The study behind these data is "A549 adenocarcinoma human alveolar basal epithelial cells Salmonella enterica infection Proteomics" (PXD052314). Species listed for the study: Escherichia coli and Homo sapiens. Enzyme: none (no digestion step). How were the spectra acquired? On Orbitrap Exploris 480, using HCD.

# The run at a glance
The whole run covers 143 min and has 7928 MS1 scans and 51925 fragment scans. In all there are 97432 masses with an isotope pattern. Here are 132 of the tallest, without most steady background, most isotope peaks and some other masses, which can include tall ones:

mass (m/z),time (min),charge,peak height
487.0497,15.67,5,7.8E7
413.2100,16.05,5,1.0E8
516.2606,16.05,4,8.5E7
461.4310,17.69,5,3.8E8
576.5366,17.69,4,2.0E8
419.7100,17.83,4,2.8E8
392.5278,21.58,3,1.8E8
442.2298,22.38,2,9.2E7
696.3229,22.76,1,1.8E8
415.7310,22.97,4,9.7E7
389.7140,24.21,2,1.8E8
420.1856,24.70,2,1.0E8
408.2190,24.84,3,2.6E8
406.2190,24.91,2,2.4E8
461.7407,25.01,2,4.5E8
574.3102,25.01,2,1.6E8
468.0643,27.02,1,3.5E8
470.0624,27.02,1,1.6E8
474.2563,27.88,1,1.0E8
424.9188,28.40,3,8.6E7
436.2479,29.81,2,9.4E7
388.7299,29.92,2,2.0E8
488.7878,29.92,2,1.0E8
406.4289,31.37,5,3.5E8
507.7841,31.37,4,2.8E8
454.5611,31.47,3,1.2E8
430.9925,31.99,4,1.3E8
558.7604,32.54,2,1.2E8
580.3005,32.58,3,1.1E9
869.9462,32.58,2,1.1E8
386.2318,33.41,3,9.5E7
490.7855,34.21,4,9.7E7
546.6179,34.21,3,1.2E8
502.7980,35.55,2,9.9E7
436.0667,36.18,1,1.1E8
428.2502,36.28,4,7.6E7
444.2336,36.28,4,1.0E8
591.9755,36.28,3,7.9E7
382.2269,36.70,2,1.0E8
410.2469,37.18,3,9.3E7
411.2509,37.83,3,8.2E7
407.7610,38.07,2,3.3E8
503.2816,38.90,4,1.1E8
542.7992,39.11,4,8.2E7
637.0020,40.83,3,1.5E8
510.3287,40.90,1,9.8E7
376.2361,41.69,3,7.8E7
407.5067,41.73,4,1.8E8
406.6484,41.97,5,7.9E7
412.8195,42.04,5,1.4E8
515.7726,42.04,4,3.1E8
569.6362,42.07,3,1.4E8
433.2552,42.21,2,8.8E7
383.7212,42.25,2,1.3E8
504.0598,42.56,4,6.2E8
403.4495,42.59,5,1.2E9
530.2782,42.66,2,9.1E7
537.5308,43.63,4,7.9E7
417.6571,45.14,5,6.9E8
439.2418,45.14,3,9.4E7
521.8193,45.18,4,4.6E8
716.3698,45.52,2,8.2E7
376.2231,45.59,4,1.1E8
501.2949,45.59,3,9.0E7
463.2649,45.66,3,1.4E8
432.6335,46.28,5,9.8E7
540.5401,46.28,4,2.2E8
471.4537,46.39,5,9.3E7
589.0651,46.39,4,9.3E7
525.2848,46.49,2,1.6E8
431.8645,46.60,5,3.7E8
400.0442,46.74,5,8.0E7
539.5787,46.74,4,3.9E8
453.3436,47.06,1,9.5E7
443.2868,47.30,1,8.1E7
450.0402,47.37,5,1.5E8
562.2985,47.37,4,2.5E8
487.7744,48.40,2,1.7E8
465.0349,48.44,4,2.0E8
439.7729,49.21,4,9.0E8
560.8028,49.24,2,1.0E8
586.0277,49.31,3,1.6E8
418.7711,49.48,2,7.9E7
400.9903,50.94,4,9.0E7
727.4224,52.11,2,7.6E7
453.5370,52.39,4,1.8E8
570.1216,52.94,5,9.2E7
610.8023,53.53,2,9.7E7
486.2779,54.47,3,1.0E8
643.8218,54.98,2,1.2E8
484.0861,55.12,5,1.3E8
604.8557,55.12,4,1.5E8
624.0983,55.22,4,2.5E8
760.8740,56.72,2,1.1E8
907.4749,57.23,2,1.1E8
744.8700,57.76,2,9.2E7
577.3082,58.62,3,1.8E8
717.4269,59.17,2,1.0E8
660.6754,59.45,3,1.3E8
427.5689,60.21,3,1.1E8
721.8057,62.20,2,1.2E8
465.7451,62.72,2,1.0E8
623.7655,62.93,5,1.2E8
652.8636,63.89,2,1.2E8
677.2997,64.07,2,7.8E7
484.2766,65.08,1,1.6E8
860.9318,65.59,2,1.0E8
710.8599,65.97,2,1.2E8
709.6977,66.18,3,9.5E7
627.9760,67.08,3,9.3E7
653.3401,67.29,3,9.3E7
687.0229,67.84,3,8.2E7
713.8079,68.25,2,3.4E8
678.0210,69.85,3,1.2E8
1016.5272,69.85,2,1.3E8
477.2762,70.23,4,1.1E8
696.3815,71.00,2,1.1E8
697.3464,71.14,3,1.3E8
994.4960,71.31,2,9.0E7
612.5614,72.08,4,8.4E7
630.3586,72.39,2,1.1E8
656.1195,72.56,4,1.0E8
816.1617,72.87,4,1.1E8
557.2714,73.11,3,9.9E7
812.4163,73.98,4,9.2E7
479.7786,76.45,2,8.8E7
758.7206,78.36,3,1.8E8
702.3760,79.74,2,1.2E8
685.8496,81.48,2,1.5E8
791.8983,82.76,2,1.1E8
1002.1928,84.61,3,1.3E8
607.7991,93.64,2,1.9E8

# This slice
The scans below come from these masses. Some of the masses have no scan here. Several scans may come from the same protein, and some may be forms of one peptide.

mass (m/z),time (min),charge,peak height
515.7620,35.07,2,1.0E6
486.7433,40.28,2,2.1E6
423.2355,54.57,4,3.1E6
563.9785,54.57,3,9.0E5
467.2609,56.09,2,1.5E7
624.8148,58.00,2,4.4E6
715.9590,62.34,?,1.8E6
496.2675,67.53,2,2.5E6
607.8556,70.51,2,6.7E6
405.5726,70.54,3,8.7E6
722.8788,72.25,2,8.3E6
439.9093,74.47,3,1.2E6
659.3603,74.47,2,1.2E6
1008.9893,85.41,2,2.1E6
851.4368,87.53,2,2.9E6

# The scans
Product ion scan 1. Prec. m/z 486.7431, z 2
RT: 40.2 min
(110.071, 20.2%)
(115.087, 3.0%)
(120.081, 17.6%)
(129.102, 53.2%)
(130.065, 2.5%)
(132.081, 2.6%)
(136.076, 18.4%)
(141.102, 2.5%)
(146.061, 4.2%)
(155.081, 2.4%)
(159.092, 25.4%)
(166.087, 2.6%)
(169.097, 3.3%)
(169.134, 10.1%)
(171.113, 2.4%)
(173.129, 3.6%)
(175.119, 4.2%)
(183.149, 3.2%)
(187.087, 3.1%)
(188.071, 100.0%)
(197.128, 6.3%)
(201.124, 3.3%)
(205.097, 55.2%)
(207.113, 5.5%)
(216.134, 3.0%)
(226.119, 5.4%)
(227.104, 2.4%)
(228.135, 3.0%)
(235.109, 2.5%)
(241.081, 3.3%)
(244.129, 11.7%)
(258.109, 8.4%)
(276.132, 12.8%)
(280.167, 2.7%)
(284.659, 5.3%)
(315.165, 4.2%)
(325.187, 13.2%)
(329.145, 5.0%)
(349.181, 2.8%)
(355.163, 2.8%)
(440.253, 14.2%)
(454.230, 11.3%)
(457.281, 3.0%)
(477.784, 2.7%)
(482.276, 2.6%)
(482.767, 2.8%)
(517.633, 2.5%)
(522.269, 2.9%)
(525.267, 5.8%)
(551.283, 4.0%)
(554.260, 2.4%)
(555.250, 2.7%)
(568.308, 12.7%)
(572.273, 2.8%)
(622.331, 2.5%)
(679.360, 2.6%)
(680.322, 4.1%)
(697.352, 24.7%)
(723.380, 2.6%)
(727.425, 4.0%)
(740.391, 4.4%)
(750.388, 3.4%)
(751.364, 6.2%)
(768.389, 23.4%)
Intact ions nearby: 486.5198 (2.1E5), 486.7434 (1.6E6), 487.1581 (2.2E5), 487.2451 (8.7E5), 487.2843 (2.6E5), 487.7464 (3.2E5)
Putative peptide: KDPVQEAW
ID confidence: secure, 99%
Matched peaks: 159.092 [imm(W)], 187.087 [y1-H2O], 205.097 [y1], 216.134 [a2], 226.119 [b2-H2O], 227.104 [b2-NH3], 244.129 [b2], 276.132 [y2], 284.659 [b5++], 325.187 [int(PVQ)], 329.145 [int(QEA)], 349.181 [b6++], 440.253 [b4], 454.230 [int(PVQE)], 525.267 [int(PVQEA)], 551.283 [b5-NH3], 568.308 [b5], 680.322 [b6-NH3], 697.352 [b6], 740.391 [a7], 751.364 [b7-NH3], 768.389 [b7]

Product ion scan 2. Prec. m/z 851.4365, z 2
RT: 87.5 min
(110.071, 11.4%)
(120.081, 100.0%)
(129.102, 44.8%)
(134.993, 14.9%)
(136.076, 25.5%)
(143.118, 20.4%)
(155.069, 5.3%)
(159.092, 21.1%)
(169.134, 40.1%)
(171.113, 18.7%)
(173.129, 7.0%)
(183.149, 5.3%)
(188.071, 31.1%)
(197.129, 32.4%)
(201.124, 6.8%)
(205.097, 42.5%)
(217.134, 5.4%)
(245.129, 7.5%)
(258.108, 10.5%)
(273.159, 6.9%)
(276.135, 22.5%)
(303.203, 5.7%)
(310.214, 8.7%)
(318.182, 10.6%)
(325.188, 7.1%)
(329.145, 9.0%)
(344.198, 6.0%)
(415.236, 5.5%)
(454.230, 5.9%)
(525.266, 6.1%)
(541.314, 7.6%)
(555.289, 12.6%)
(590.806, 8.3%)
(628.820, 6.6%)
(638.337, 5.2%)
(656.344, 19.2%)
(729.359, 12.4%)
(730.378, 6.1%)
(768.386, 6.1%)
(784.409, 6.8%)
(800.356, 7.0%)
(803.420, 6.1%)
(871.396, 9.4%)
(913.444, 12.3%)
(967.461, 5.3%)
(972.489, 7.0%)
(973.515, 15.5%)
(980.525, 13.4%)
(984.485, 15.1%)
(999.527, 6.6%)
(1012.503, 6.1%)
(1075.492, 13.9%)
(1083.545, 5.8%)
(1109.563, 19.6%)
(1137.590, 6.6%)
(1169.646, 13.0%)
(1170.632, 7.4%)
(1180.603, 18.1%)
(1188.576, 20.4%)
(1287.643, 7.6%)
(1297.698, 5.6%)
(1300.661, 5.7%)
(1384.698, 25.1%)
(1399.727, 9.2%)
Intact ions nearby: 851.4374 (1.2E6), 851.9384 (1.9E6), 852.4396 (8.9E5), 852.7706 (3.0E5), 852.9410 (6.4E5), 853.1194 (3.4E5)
Relative to scan 1, this peptide measures about 729.39 Da heavier. Shared peaks include that scan's y1 and y2. Moved by the same mass: that scan's b2 to 973.515 (b9 here), b4 to 1169.646 (b11 here), b5 to 1297.698 (b12 here).
Putative peptide: GIFPVLCKDPVQEAW
ID confidence: secure, 99%
Matched peaks: 120.081 [imm(F)], 143.118 [a2], 159.092 [imm(W)], 169.134 [int(PV-CO)], 171.113 [b2], 197.129 [int(PV)], 205.097 [y1], 217.134 [int(FP-CO)], 245.129 [int(FP)], 258.108 [int(QE)], 276.135 [y2], 310.214 [int(PVL)], 318.182 [b3], 325.188 [int(PVQ)], 329.145 [int(QEA)], 344.198 [int(FPV)], 415.236 [b4], 454.230 [int(PVQE)], 525.266 [int(PVQEA)], 541.314 [int(PVLCK)], 656.344 [int(PVLCKD)], 729.359 [y6], 972.489 [y8], 973.515 [b9], 1075.492 [y9], 1169.646 [b11], 1188.576 [y10], 1287.643 [y11], 1297.698 [b12], 1384.698 [y12]

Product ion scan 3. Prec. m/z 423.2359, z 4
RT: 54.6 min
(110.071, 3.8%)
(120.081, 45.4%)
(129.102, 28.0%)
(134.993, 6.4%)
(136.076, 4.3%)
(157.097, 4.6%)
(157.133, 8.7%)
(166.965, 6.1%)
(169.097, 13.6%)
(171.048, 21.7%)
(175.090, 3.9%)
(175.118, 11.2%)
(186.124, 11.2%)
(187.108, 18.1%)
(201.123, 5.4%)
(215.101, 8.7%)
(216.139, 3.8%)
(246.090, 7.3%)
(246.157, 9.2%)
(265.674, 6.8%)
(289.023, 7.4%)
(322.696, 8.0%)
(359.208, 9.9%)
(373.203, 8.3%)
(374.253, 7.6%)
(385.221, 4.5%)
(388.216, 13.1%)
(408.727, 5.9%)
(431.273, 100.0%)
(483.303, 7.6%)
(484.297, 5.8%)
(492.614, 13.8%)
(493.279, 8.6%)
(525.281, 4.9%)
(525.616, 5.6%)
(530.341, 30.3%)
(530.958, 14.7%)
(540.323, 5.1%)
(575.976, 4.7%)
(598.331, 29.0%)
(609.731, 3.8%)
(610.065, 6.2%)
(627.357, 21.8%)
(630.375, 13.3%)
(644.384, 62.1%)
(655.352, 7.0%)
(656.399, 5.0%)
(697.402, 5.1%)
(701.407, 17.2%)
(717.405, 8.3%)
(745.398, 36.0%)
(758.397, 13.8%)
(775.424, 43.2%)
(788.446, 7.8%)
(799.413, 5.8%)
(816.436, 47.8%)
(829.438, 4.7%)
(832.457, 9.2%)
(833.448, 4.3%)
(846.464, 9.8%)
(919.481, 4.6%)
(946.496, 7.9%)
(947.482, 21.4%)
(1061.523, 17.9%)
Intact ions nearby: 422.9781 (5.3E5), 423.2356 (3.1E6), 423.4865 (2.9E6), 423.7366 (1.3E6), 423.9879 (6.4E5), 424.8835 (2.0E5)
Putative peptide: VDLRVNFAMNVGKAR
ID confidence: secure, 99%
Matched peaks: 120.081 [imm(F)], 129.102 [int(VG-CO)], 157.097 [int(VG)], 175.118 [y1], 186.124 [int(GK)], 187.108 [a2], 215.101 [b2], 216.139 [y4++], 246.090 [int(MN)], 246.157 [y2], 265.674 [y5++], 322.696 [y6++], 374.253 [y3], 385.221 [int(DLR)], 388.216 [y7++], 431.273 [y4], 483.303 [int(LRVN)], 492.614 [y13+++], 530.341 [y5], 530.958 [y14+++], 627.357 [y6-NH3], 644.384 [y6], 697.402 [b6], 775.424 [y7], 829.438 [y8-NH3], 846.464 [y8]

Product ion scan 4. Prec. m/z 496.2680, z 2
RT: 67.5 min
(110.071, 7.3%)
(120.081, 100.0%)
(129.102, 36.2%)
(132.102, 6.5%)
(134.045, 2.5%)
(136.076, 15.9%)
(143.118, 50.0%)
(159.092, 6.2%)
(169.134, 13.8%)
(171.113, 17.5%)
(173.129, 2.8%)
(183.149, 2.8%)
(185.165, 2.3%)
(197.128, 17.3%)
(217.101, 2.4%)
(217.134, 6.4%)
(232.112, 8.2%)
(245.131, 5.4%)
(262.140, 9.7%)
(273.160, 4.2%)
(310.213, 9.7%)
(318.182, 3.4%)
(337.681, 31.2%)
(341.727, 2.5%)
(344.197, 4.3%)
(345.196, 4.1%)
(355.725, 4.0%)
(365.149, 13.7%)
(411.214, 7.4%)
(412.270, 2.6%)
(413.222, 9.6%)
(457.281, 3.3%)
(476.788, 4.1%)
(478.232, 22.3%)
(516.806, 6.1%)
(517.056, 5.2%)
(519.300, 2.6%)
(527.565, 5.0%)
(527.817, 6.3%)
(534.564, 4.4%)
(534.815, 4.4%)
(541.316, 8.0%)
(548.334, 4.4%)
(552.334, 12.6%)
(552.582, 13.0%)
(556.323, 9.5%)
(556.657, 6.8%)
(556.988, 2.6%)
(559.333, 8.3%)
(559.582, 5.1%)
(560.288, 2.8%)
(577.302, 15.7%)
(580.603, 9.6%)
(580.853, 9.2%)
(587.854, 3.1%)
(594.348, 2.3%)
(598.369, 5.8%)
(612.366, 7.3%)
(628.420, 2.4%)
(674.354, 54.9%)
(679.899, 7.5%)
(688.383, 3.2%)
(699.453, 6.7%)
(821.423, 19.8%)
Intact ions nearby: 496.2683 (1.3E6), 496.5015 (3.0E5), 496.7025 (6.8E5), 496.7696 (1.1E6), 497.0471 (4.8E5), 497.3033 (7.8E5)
Compared with scan 2, the neutral mass is about 710.34 Da lighter. The peaks in common include scan 2's b2 and b3. Shifted by that mass: scan 2's y9 to 365.149 (y3 here), y10 to 478.232 (y4 here), y11 to 577.302 (y5 here), y12 to 674.354 (y6 here).
Putative peptide: GIFPVLCKD
ID confidence: secure, 99%
Matched peaks: 120.081 [imm(F)], 134.045 [y1], 143.118 [a2], 169.134 [int(PV-CO)], 171.113 [b2], 197.128 [int(PV)], 217.101 [int(LC)], 232.112 [int(CK)], 262.140 [y2], 310.213 [int(PVL)], 318.182 [b3], 337.681 [y6++], 344.197 [int(FPV)], 345.196 [int(LCK)], 365.149 [y3], 411.214 [y7++], 413.222 [int(PVLC)], 457.281 [int(IFPV)], 478.232 [y4], 541.316 [int(PVLCK)], 577.302 [y5], 674.354 [y6], 821.423 [y7]

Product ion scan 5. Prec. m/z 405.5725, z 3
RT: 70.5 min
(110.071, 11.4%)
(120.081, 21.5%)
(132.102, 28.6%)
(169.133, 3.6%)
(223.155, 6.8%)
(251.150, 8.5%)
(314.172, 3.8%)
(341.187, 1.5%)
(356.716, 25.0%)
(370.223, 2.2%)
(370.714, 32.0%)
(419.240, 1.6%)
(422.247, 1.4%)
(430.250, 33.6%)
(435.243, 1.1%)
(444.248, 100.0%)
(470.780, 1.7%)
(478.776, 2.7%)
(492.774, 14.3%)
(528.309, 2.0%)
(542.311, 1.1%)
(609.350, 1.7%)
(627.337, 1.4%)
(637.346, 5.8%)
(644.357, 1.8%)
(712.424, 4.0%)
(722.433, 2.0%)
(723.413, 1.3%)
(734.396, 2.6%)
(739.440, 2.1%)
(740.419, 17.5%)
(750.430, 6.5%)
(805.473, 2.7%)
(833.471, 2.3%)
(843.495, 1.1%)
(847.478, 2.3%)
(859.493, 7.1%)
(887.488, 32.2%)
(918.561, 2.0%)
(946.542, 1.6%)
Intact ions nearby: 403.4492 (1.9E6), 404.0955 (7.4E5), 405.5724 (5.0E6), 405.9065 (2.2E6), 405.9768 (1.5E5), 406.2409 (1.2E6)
Putative peptide: HLYRGIFPVL
ID confidence: secure, 99%
Matched peaks: 110.071 [imm(H)], 120.081 [imm(F)], 132.102 [y1], 223.155 [a2], 251.150 [b2], 314.172 [b5++], 370.714 [b6++], 435.243 [b7-H2O++], 444.248 [b7++], 492.774 [b8++], 542.311 [b9++], 627.337 [b5], 712.424 [a6], 740.419 [b6], 859.493 [a7], 887.488 [b7]

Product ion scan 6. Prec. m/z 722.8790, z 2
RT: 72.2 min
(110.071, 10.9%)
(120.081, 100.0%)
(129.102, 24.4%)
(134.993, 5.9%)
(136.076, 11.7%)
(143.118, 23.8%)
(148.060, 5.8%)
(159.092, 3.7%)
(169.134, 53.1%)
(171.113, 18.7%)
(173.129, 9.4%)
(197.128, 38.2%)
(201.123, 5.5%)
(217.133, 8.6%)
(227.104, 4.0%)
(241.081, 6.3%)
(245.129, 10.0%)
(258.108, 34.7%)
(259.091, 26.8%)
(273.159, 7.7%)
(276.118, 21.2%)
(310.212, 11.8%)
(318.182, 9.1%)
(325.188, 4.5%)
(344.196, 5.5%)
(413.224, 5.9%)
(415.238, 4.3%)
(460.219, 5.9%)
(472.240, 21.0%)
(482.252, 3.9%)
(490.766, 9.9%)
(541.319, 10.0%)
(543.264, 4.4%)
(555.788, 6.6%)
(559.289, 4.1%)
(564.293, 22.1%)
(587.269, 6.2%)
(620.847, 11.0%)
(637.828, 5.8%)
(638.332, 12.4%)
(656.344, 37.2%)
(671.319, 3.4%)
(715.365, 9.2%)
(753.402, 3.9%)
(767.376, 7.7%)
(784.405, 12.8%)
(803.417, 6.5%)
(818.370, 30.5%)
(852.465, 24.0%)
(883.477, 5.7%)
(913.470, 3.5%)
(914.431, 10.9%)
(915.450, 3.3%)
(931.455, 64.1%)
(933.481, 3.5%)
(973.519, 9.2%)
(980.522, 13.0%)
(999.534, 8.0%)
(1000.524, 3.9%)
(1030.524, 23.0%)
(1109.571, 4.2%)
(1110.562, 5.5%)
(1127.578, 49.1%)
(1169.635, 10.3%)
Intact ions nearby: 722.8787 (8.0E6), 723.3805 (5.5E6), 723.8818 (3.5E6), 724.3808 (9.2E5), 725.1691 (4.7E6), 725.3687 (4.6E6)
Against scan 2, this peptide measures about 257.12 Da lighter. Recurring here: that scan's b2, b3, b4, b9 and b11. Shifted by that mass: scan 2's y6 to 472.240 (y4 here), y8 to 715.365 (y6 here), y9 to 818.370 (y7 here), y10 to 931.455 (y8 here), y11 to 1030.524 (y9 here).
Putative peptide: GIFPVLCKDPVQE
ID confidence: secure, 99%
Matched peaks: 120.081 [imm(F)], 143.118 [a2], 148.060 [y1], 169.134 [int(PV-CO)], 171.113 [b2], 197.128 [int(PV)], 217.133 [int(FP-CO)], 245.129 [int(FP)], 258.108 [y2-H2O], 259.091 [y2-NH3], 276.118 [y2], 310.212 [int(PVL)], 318.182 [b3], 325.188 [int(PVQ)], 344.196 [int(FPV)], 413.224 [int(PVLC)], 415.238 [b4], 460.219 [int(LCKD)], 472.240 [y4], 541.319 [int(PVLCK)], 564.293 [y10++], 587.269 [y5], 637.828 [y11++], 656.344 [int(PVLCKD)], 715.365 [y6], 818.370 [y7], 914.431 [y8-NH3], 931.455 [y8], 973.519 [b9], 1030.524 [y9], 1109.571 [y10-H2O], 1127.578 [y10], 1169.635 [b11]

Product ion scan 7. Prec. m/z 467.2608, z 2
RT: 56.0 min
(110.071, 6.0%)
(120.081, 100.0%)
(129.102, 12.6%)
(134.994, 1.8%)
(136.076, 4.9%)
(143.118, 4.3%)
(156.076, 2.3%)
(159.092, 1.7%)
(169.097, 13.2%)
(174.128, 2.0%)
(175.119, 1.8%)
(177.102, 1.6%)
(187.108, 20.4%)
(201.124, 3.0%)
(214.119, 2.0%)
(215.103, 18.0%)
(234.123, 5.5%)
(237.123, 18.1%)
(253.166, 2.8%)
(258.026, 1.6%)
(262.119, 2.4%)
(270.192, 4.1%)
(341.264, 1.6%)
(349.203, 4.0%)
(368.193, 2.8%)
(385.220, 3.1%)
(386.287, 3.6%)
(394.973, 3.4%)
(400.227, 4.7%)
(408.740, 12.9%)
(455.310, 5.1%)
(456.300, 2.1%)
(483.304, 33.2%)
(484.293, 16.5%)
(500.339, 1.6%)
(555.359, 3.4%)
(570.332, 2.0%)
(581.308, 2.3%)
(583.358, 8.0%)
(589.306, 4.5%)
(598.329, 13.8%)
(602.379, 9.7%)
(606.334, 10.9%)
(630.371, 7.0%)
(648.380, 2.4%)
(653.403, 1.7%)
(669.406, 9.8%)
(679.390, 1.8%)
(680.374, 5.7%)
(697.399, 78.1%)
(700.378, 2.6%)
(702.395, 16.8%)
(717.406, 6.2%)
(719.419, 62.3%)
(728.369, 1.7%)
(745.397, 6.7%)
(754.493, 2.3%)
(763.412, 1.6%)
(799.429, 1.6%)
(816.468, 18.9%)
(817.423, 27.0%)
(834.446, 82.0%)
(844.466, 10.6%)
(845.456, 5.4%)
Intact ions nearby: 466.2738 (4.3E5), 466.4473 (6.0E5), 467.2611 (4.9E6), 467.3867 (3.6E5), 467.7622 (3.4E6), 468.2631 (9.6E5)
Putative peptide: VDLRVNFA
ID confidence: secure, 99%
Matched peaks: 120.081 [imm(F)], 187.108 [a2], 214.119 [int(VN)], 215.103 [b2], 234.123 [int(NF-CO)], 237.123 [y2], 262.119 [int(NF)], 270.192 [int(LR)], 349.203 [b6++], 385.220 [int(DLR)], 483.304 [int(LRVN)], 555.359 [a5], 583.358 [b5], 589.306 [y5-NH3], 606.334 [y5], 669.406 [a6], 679.390 [b6-H2O], 680.374 [b6-NH3], 697.399 [b6], 702.395 [y6-NH3], 719.419 [y6], 816.468 [a7], 817.423 [y7-NH3], 834.446 [y7], 844.466 [b7]

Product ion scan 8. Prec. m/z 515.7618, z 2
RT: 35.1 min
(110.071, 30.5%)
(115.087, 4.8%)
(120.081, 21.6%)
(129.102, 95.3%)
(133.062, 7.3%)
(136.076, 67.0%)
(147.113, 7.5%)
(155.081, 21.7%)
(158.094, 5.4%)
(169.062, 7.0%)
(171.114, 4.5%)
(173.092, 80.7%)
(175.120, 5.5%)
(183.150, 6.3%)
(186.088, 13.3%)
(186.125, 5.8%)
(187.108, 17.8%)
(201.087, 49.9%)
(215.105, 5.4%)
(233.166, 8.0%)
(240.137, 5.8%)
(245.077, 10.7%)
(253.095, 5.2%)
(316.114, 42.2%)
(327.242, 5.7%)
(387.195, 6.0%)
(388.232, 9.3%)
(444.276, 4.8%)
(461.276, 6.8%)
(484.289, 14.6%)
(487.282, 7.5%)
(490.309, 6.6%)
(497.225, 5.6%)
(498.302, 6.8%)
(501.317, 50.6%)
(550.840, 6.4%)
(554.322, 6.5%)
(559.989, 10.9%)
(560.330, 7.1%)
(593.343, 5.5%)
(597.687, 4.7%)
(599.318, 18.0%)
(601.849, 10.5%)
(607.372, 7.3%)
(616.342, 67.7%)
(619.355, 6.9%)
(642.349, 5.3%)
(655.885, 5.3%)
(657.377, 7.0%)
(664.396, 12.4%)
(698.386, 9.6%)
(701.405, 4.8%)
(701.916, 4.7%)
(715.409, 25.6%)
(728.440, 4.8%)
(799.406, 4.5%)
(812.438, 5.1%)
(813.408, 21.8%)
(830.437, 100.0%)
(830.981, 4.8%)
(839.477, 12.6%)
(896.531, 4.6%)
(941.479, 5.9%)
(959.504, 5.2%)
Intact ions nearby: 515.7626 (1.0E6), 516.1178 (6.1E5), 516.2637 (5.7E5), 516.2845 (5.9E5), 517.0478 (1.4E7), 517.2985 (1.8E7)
Putative peptide: AEDVDLRVN
ID confidence: secure, 99%
Matched peaks: 133.062 [y1], 173.092 [a2], 201.087 [b2], 215.105 [y2-NH3], 245.077 [int(ED)], 316.114 [b3], 388.232 [y3], 484.289 [y4-NH3], 501.317 [y4], 599.318 [y5-NH3], 616.342 [y5], 698.386 [y6-NH3], 715.409 [y6], 799.406 [b7], 812.438 [y7-H2O], 813.408 [y7-NH3], 830.437 [y7], 941.479 [y8-H2O]

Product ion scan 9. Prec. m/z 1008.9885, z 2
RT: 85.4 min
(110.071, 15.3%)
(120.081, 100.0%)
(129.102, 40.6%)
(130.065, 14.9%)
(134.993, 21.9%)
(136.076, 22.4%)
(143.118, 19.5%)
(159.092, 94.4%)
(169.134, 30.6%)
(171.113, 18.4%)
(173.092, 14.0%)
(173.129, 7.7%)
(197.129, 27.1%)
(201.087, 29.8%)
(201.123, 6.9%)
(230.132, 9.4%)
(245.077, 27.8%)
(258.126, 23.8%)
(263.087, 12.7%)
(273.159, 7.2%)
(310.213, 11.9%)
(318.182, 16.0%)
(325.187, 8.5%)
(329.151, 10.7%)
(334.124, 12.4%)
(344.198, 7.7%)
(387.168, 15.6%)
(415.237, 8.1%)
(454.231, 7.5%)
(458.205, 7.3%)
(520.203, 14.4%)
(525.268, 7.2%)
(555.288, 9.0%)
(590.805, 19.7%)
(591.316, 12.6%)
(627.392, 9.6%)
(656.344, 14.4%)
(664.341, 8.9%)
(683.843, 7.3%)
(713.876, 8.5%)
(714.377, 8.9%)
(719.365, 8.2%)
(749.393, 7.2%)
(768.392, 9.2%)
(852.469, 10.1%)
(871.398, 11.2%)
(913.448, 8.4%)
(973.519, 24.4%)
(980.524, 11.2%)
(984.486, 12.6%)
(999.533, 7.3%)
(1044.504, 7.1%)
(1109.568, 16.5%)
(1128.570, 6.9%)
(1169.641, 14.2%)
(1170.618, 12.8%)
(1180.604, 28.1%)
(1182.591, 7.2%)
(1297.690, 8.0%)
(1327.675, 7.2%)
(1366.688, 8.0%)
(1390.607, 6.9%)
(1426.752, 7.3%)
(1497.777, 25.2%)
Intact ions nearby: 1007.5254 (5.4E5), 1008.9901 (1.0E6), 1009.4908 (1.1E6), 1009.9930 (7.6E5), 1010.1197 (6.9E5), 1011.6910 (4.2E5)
Against scan 2, the neutral mass is about 315.10 Da heavier. Recurring here: scan 2's b2, b3, b4, b9, b11 and b12. Moved by the same mass: scan 2's y1 to 520.203 (y4 here), y9 to 1390.607 (y12 here).
Putative peptide: GIFPVLCKDPVQEAWAED
ID confidence: secure, 99%
Matched peaks: 120.081 [imm(F)], 143.118 [a2], 159.092 [imm(W)], 169.134 [int(PV-CO)], 171.113 [b2], 173.092 [int(EA-CO)], 197.129 [int(PV)], 201.087 [int(EA)], 245.077 [y2-H2O], 258.126 [int(AW)], 263.087 [y2], 310.213 [int(PVL)], 318.182 [b3], 325.187 [int(PVQ)], 334.124 [y3], 344.198 [int(FPV)], 387.168 [int(EAW)], 415.237 [b4], 454.231 [int(PVQE)], 458.205 [int(EAWA)], 520.203 [y4], 525.268 [int(PVQEA)], 627.392 [b6], 656.344 [int(PVLCKD)], 713.876 [b13++], 714.377 [b13++ 13C], 749.393 [b14++], 973.519 [b9], 1169.641 [b11], 1297.690 [b12], 1390.607 [y12], 1426.752 [b13], 1497.777 [b14]

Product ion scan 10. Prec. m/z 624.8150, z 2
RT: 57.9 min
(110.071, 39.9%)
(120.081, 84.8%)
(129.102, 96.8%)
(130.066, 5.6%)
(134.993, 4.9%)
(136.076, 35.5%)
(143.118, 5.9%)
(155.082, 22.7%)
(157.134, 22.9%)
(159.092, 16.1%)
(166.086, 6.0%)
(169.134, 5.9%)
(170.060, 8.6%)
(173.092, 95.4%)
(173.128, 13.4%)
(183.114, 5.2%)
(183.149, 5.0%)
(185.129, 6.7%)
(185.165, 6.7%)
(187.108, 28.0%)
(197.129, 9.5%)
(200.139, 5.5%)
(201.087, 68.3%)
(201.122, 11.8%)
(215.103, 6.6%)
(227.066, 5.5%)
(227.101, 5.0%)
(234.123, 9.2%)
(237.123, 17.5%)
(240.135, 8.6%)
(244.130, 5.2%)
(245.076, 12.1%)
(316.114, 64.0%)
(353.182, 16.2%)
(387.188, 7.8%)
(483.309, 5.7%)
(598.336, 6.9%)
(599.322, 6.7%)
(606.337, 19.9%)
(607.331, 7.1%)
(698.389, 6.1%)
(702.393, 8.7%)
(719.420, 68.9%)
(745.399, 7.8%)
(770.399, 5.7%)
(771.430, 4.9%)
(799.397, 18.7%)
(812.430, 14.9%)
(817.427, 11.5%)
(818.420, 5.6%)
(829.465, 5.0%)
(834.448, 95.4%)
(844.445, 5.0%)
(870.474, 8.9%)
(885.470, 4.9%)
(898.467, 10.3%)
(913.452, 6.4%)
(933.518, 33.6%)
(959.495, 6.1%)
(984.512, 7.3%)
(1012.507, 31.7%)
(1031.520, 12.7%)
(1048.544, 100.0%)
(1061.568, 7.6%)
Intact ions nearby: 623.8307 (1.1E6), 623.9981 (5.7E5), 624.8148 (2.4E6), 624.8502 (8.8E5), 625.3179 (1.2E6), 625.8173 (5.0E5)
Compared with scan 8, this peptide measures about 218.11 Da heavier. The peaks in common include that scan's b2, b3 and b7. Moved by the same mass: that scan's y3 to 606.337 (y5 here), y4 to 719.420 (y6 here), y5 to 834.448 (y7 here), y6 to 933.518 (y8 here), y7 to 1048.544 (y9 here).
Putative peptide: AEDVDLRVNFA
ID confidence: secure, 99%
Matched peaks: 120.081 [imm(F)], 173.092 [a2], 187.108 [int(DV-CO)], 201.087 [b2], 215.103 [int(DV)], 227.066 [int(ED-H2O)], 237.123 [y2], 245.076 [int(ED)], 316.114 [b3], 606.337 [y5], 702.393 [y6-NH3], 719.420 [y6], 799.397 [b7], 817.427 [y7-NH3], 834.448 [y7], 870.474 [a8], 898.467 [b8], 933.518 [y8], 984.512 [a9], 1012.507 [b9], 1031.520 [y9-NH3], 1048.544 [y9]

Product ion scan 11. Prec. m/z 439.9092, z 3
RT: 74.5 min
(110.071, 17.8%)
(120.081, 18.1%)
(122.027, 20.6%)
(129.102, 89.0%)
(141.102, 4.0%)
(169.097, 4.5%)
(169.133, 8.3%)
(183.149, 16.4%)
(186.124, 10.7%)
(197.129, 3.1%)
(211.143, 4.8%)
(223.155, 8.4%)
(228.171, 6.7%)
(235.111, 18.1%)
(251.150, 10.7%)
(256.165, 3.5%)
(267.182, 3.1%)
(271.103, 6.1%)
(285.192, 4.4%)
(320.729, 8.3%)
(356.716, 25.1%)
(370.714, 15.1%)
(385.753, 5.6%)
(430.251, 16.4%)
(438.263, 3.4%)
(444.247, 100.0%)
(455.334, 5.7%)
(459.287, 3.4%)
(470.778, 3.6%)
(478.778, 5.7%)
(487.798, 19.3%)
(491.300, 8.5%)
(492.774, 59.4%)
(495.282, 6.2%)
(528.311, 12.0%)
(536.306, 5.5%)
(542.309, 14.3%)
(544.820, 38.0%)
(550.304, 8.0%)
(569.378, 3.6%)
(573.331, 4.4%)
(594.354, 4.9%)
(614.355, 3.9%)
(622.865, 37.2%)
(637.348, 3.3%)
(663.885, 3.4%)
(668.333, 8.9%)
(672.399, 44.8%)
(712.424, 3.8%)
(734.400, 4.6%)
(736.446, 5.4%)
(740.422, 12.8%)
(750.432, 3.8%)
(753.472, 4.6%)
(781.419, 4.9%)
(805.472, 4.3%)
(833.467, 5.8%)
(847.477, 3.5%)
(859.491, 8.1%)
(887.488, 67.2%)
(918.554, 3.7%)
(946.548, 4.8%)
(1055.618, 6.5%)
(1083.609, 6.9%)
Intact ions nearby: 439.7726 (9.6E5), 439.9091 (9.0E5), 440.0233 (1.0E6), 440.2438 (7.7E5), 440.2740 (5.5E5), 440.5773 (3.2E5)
Relative to scan 5, this peptide measures about 103.01 Da heavier. Shared peaks include that scan's b2, b6, b6++, b7, b7++, b8++ and b9++. Moved by the same mass: scan 5's y1 to 235.111 (y2 here).
Putative peptide: HLYRGIFPVLC
ID confidence: secure, 99%
Matched peaks: 110.071 [imm(H)], 120.081 [imm(F)], 122.027 [y1], 169.133 [int(PV-CO)], 197.129 [int(PV)], 223.155 [a2], 235.111 [y2], 251.150 [b2], 370.714 [b6++], 444.247 [b7++], 492.774 [b8++], 542.309 [b9++], 712.424 [a6], 740.422 [b6], 859.491 [a7], 887.488 [b7], 1055.618 [a9], 1083.609 [b9]

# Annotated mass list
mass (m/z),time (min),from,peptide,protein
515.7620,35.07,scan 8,AEDVDLRVN,PKM
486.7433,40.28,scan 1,KDPVQEAW,PKM
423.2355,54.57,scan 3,VDLRVNFAMNVGKAR,PKM
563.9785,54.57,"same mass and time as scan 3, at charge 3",VDLRVNFAMNVGKAR,PKM
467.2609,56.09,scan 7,VDLRVNFA,PKM
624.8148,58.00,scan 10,AEDVDLRVNFA,PKM
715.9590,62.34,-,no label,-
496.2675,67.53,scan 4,GIFPVLCKD,PKM
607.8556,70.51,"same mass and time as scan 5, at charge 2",HLYRGIFPVL,PKM
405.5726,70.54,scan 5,HLYRGIFPVL,PKM
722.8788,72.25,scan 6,GIFPVLCKDPVQE,PKM
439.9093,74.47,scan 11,HLYRGIFPVLC,PKM
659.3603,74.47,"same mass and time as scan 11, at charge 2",HLYRGIFPVLC,PKM
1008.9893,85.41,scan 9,GIFPVLCKDPVQEAWAED,PKM
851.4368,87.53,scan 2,GIFPVLCKDPVQEAW,PKM

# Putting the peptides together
- Scans 1, 2, 3, 4, 5, 6, 7, 8, 9, 10 and 11: 11 peptides of Pyruvate kinase PKM (PKM, P14618). These scans cover residues 464-500 of its 531 residues.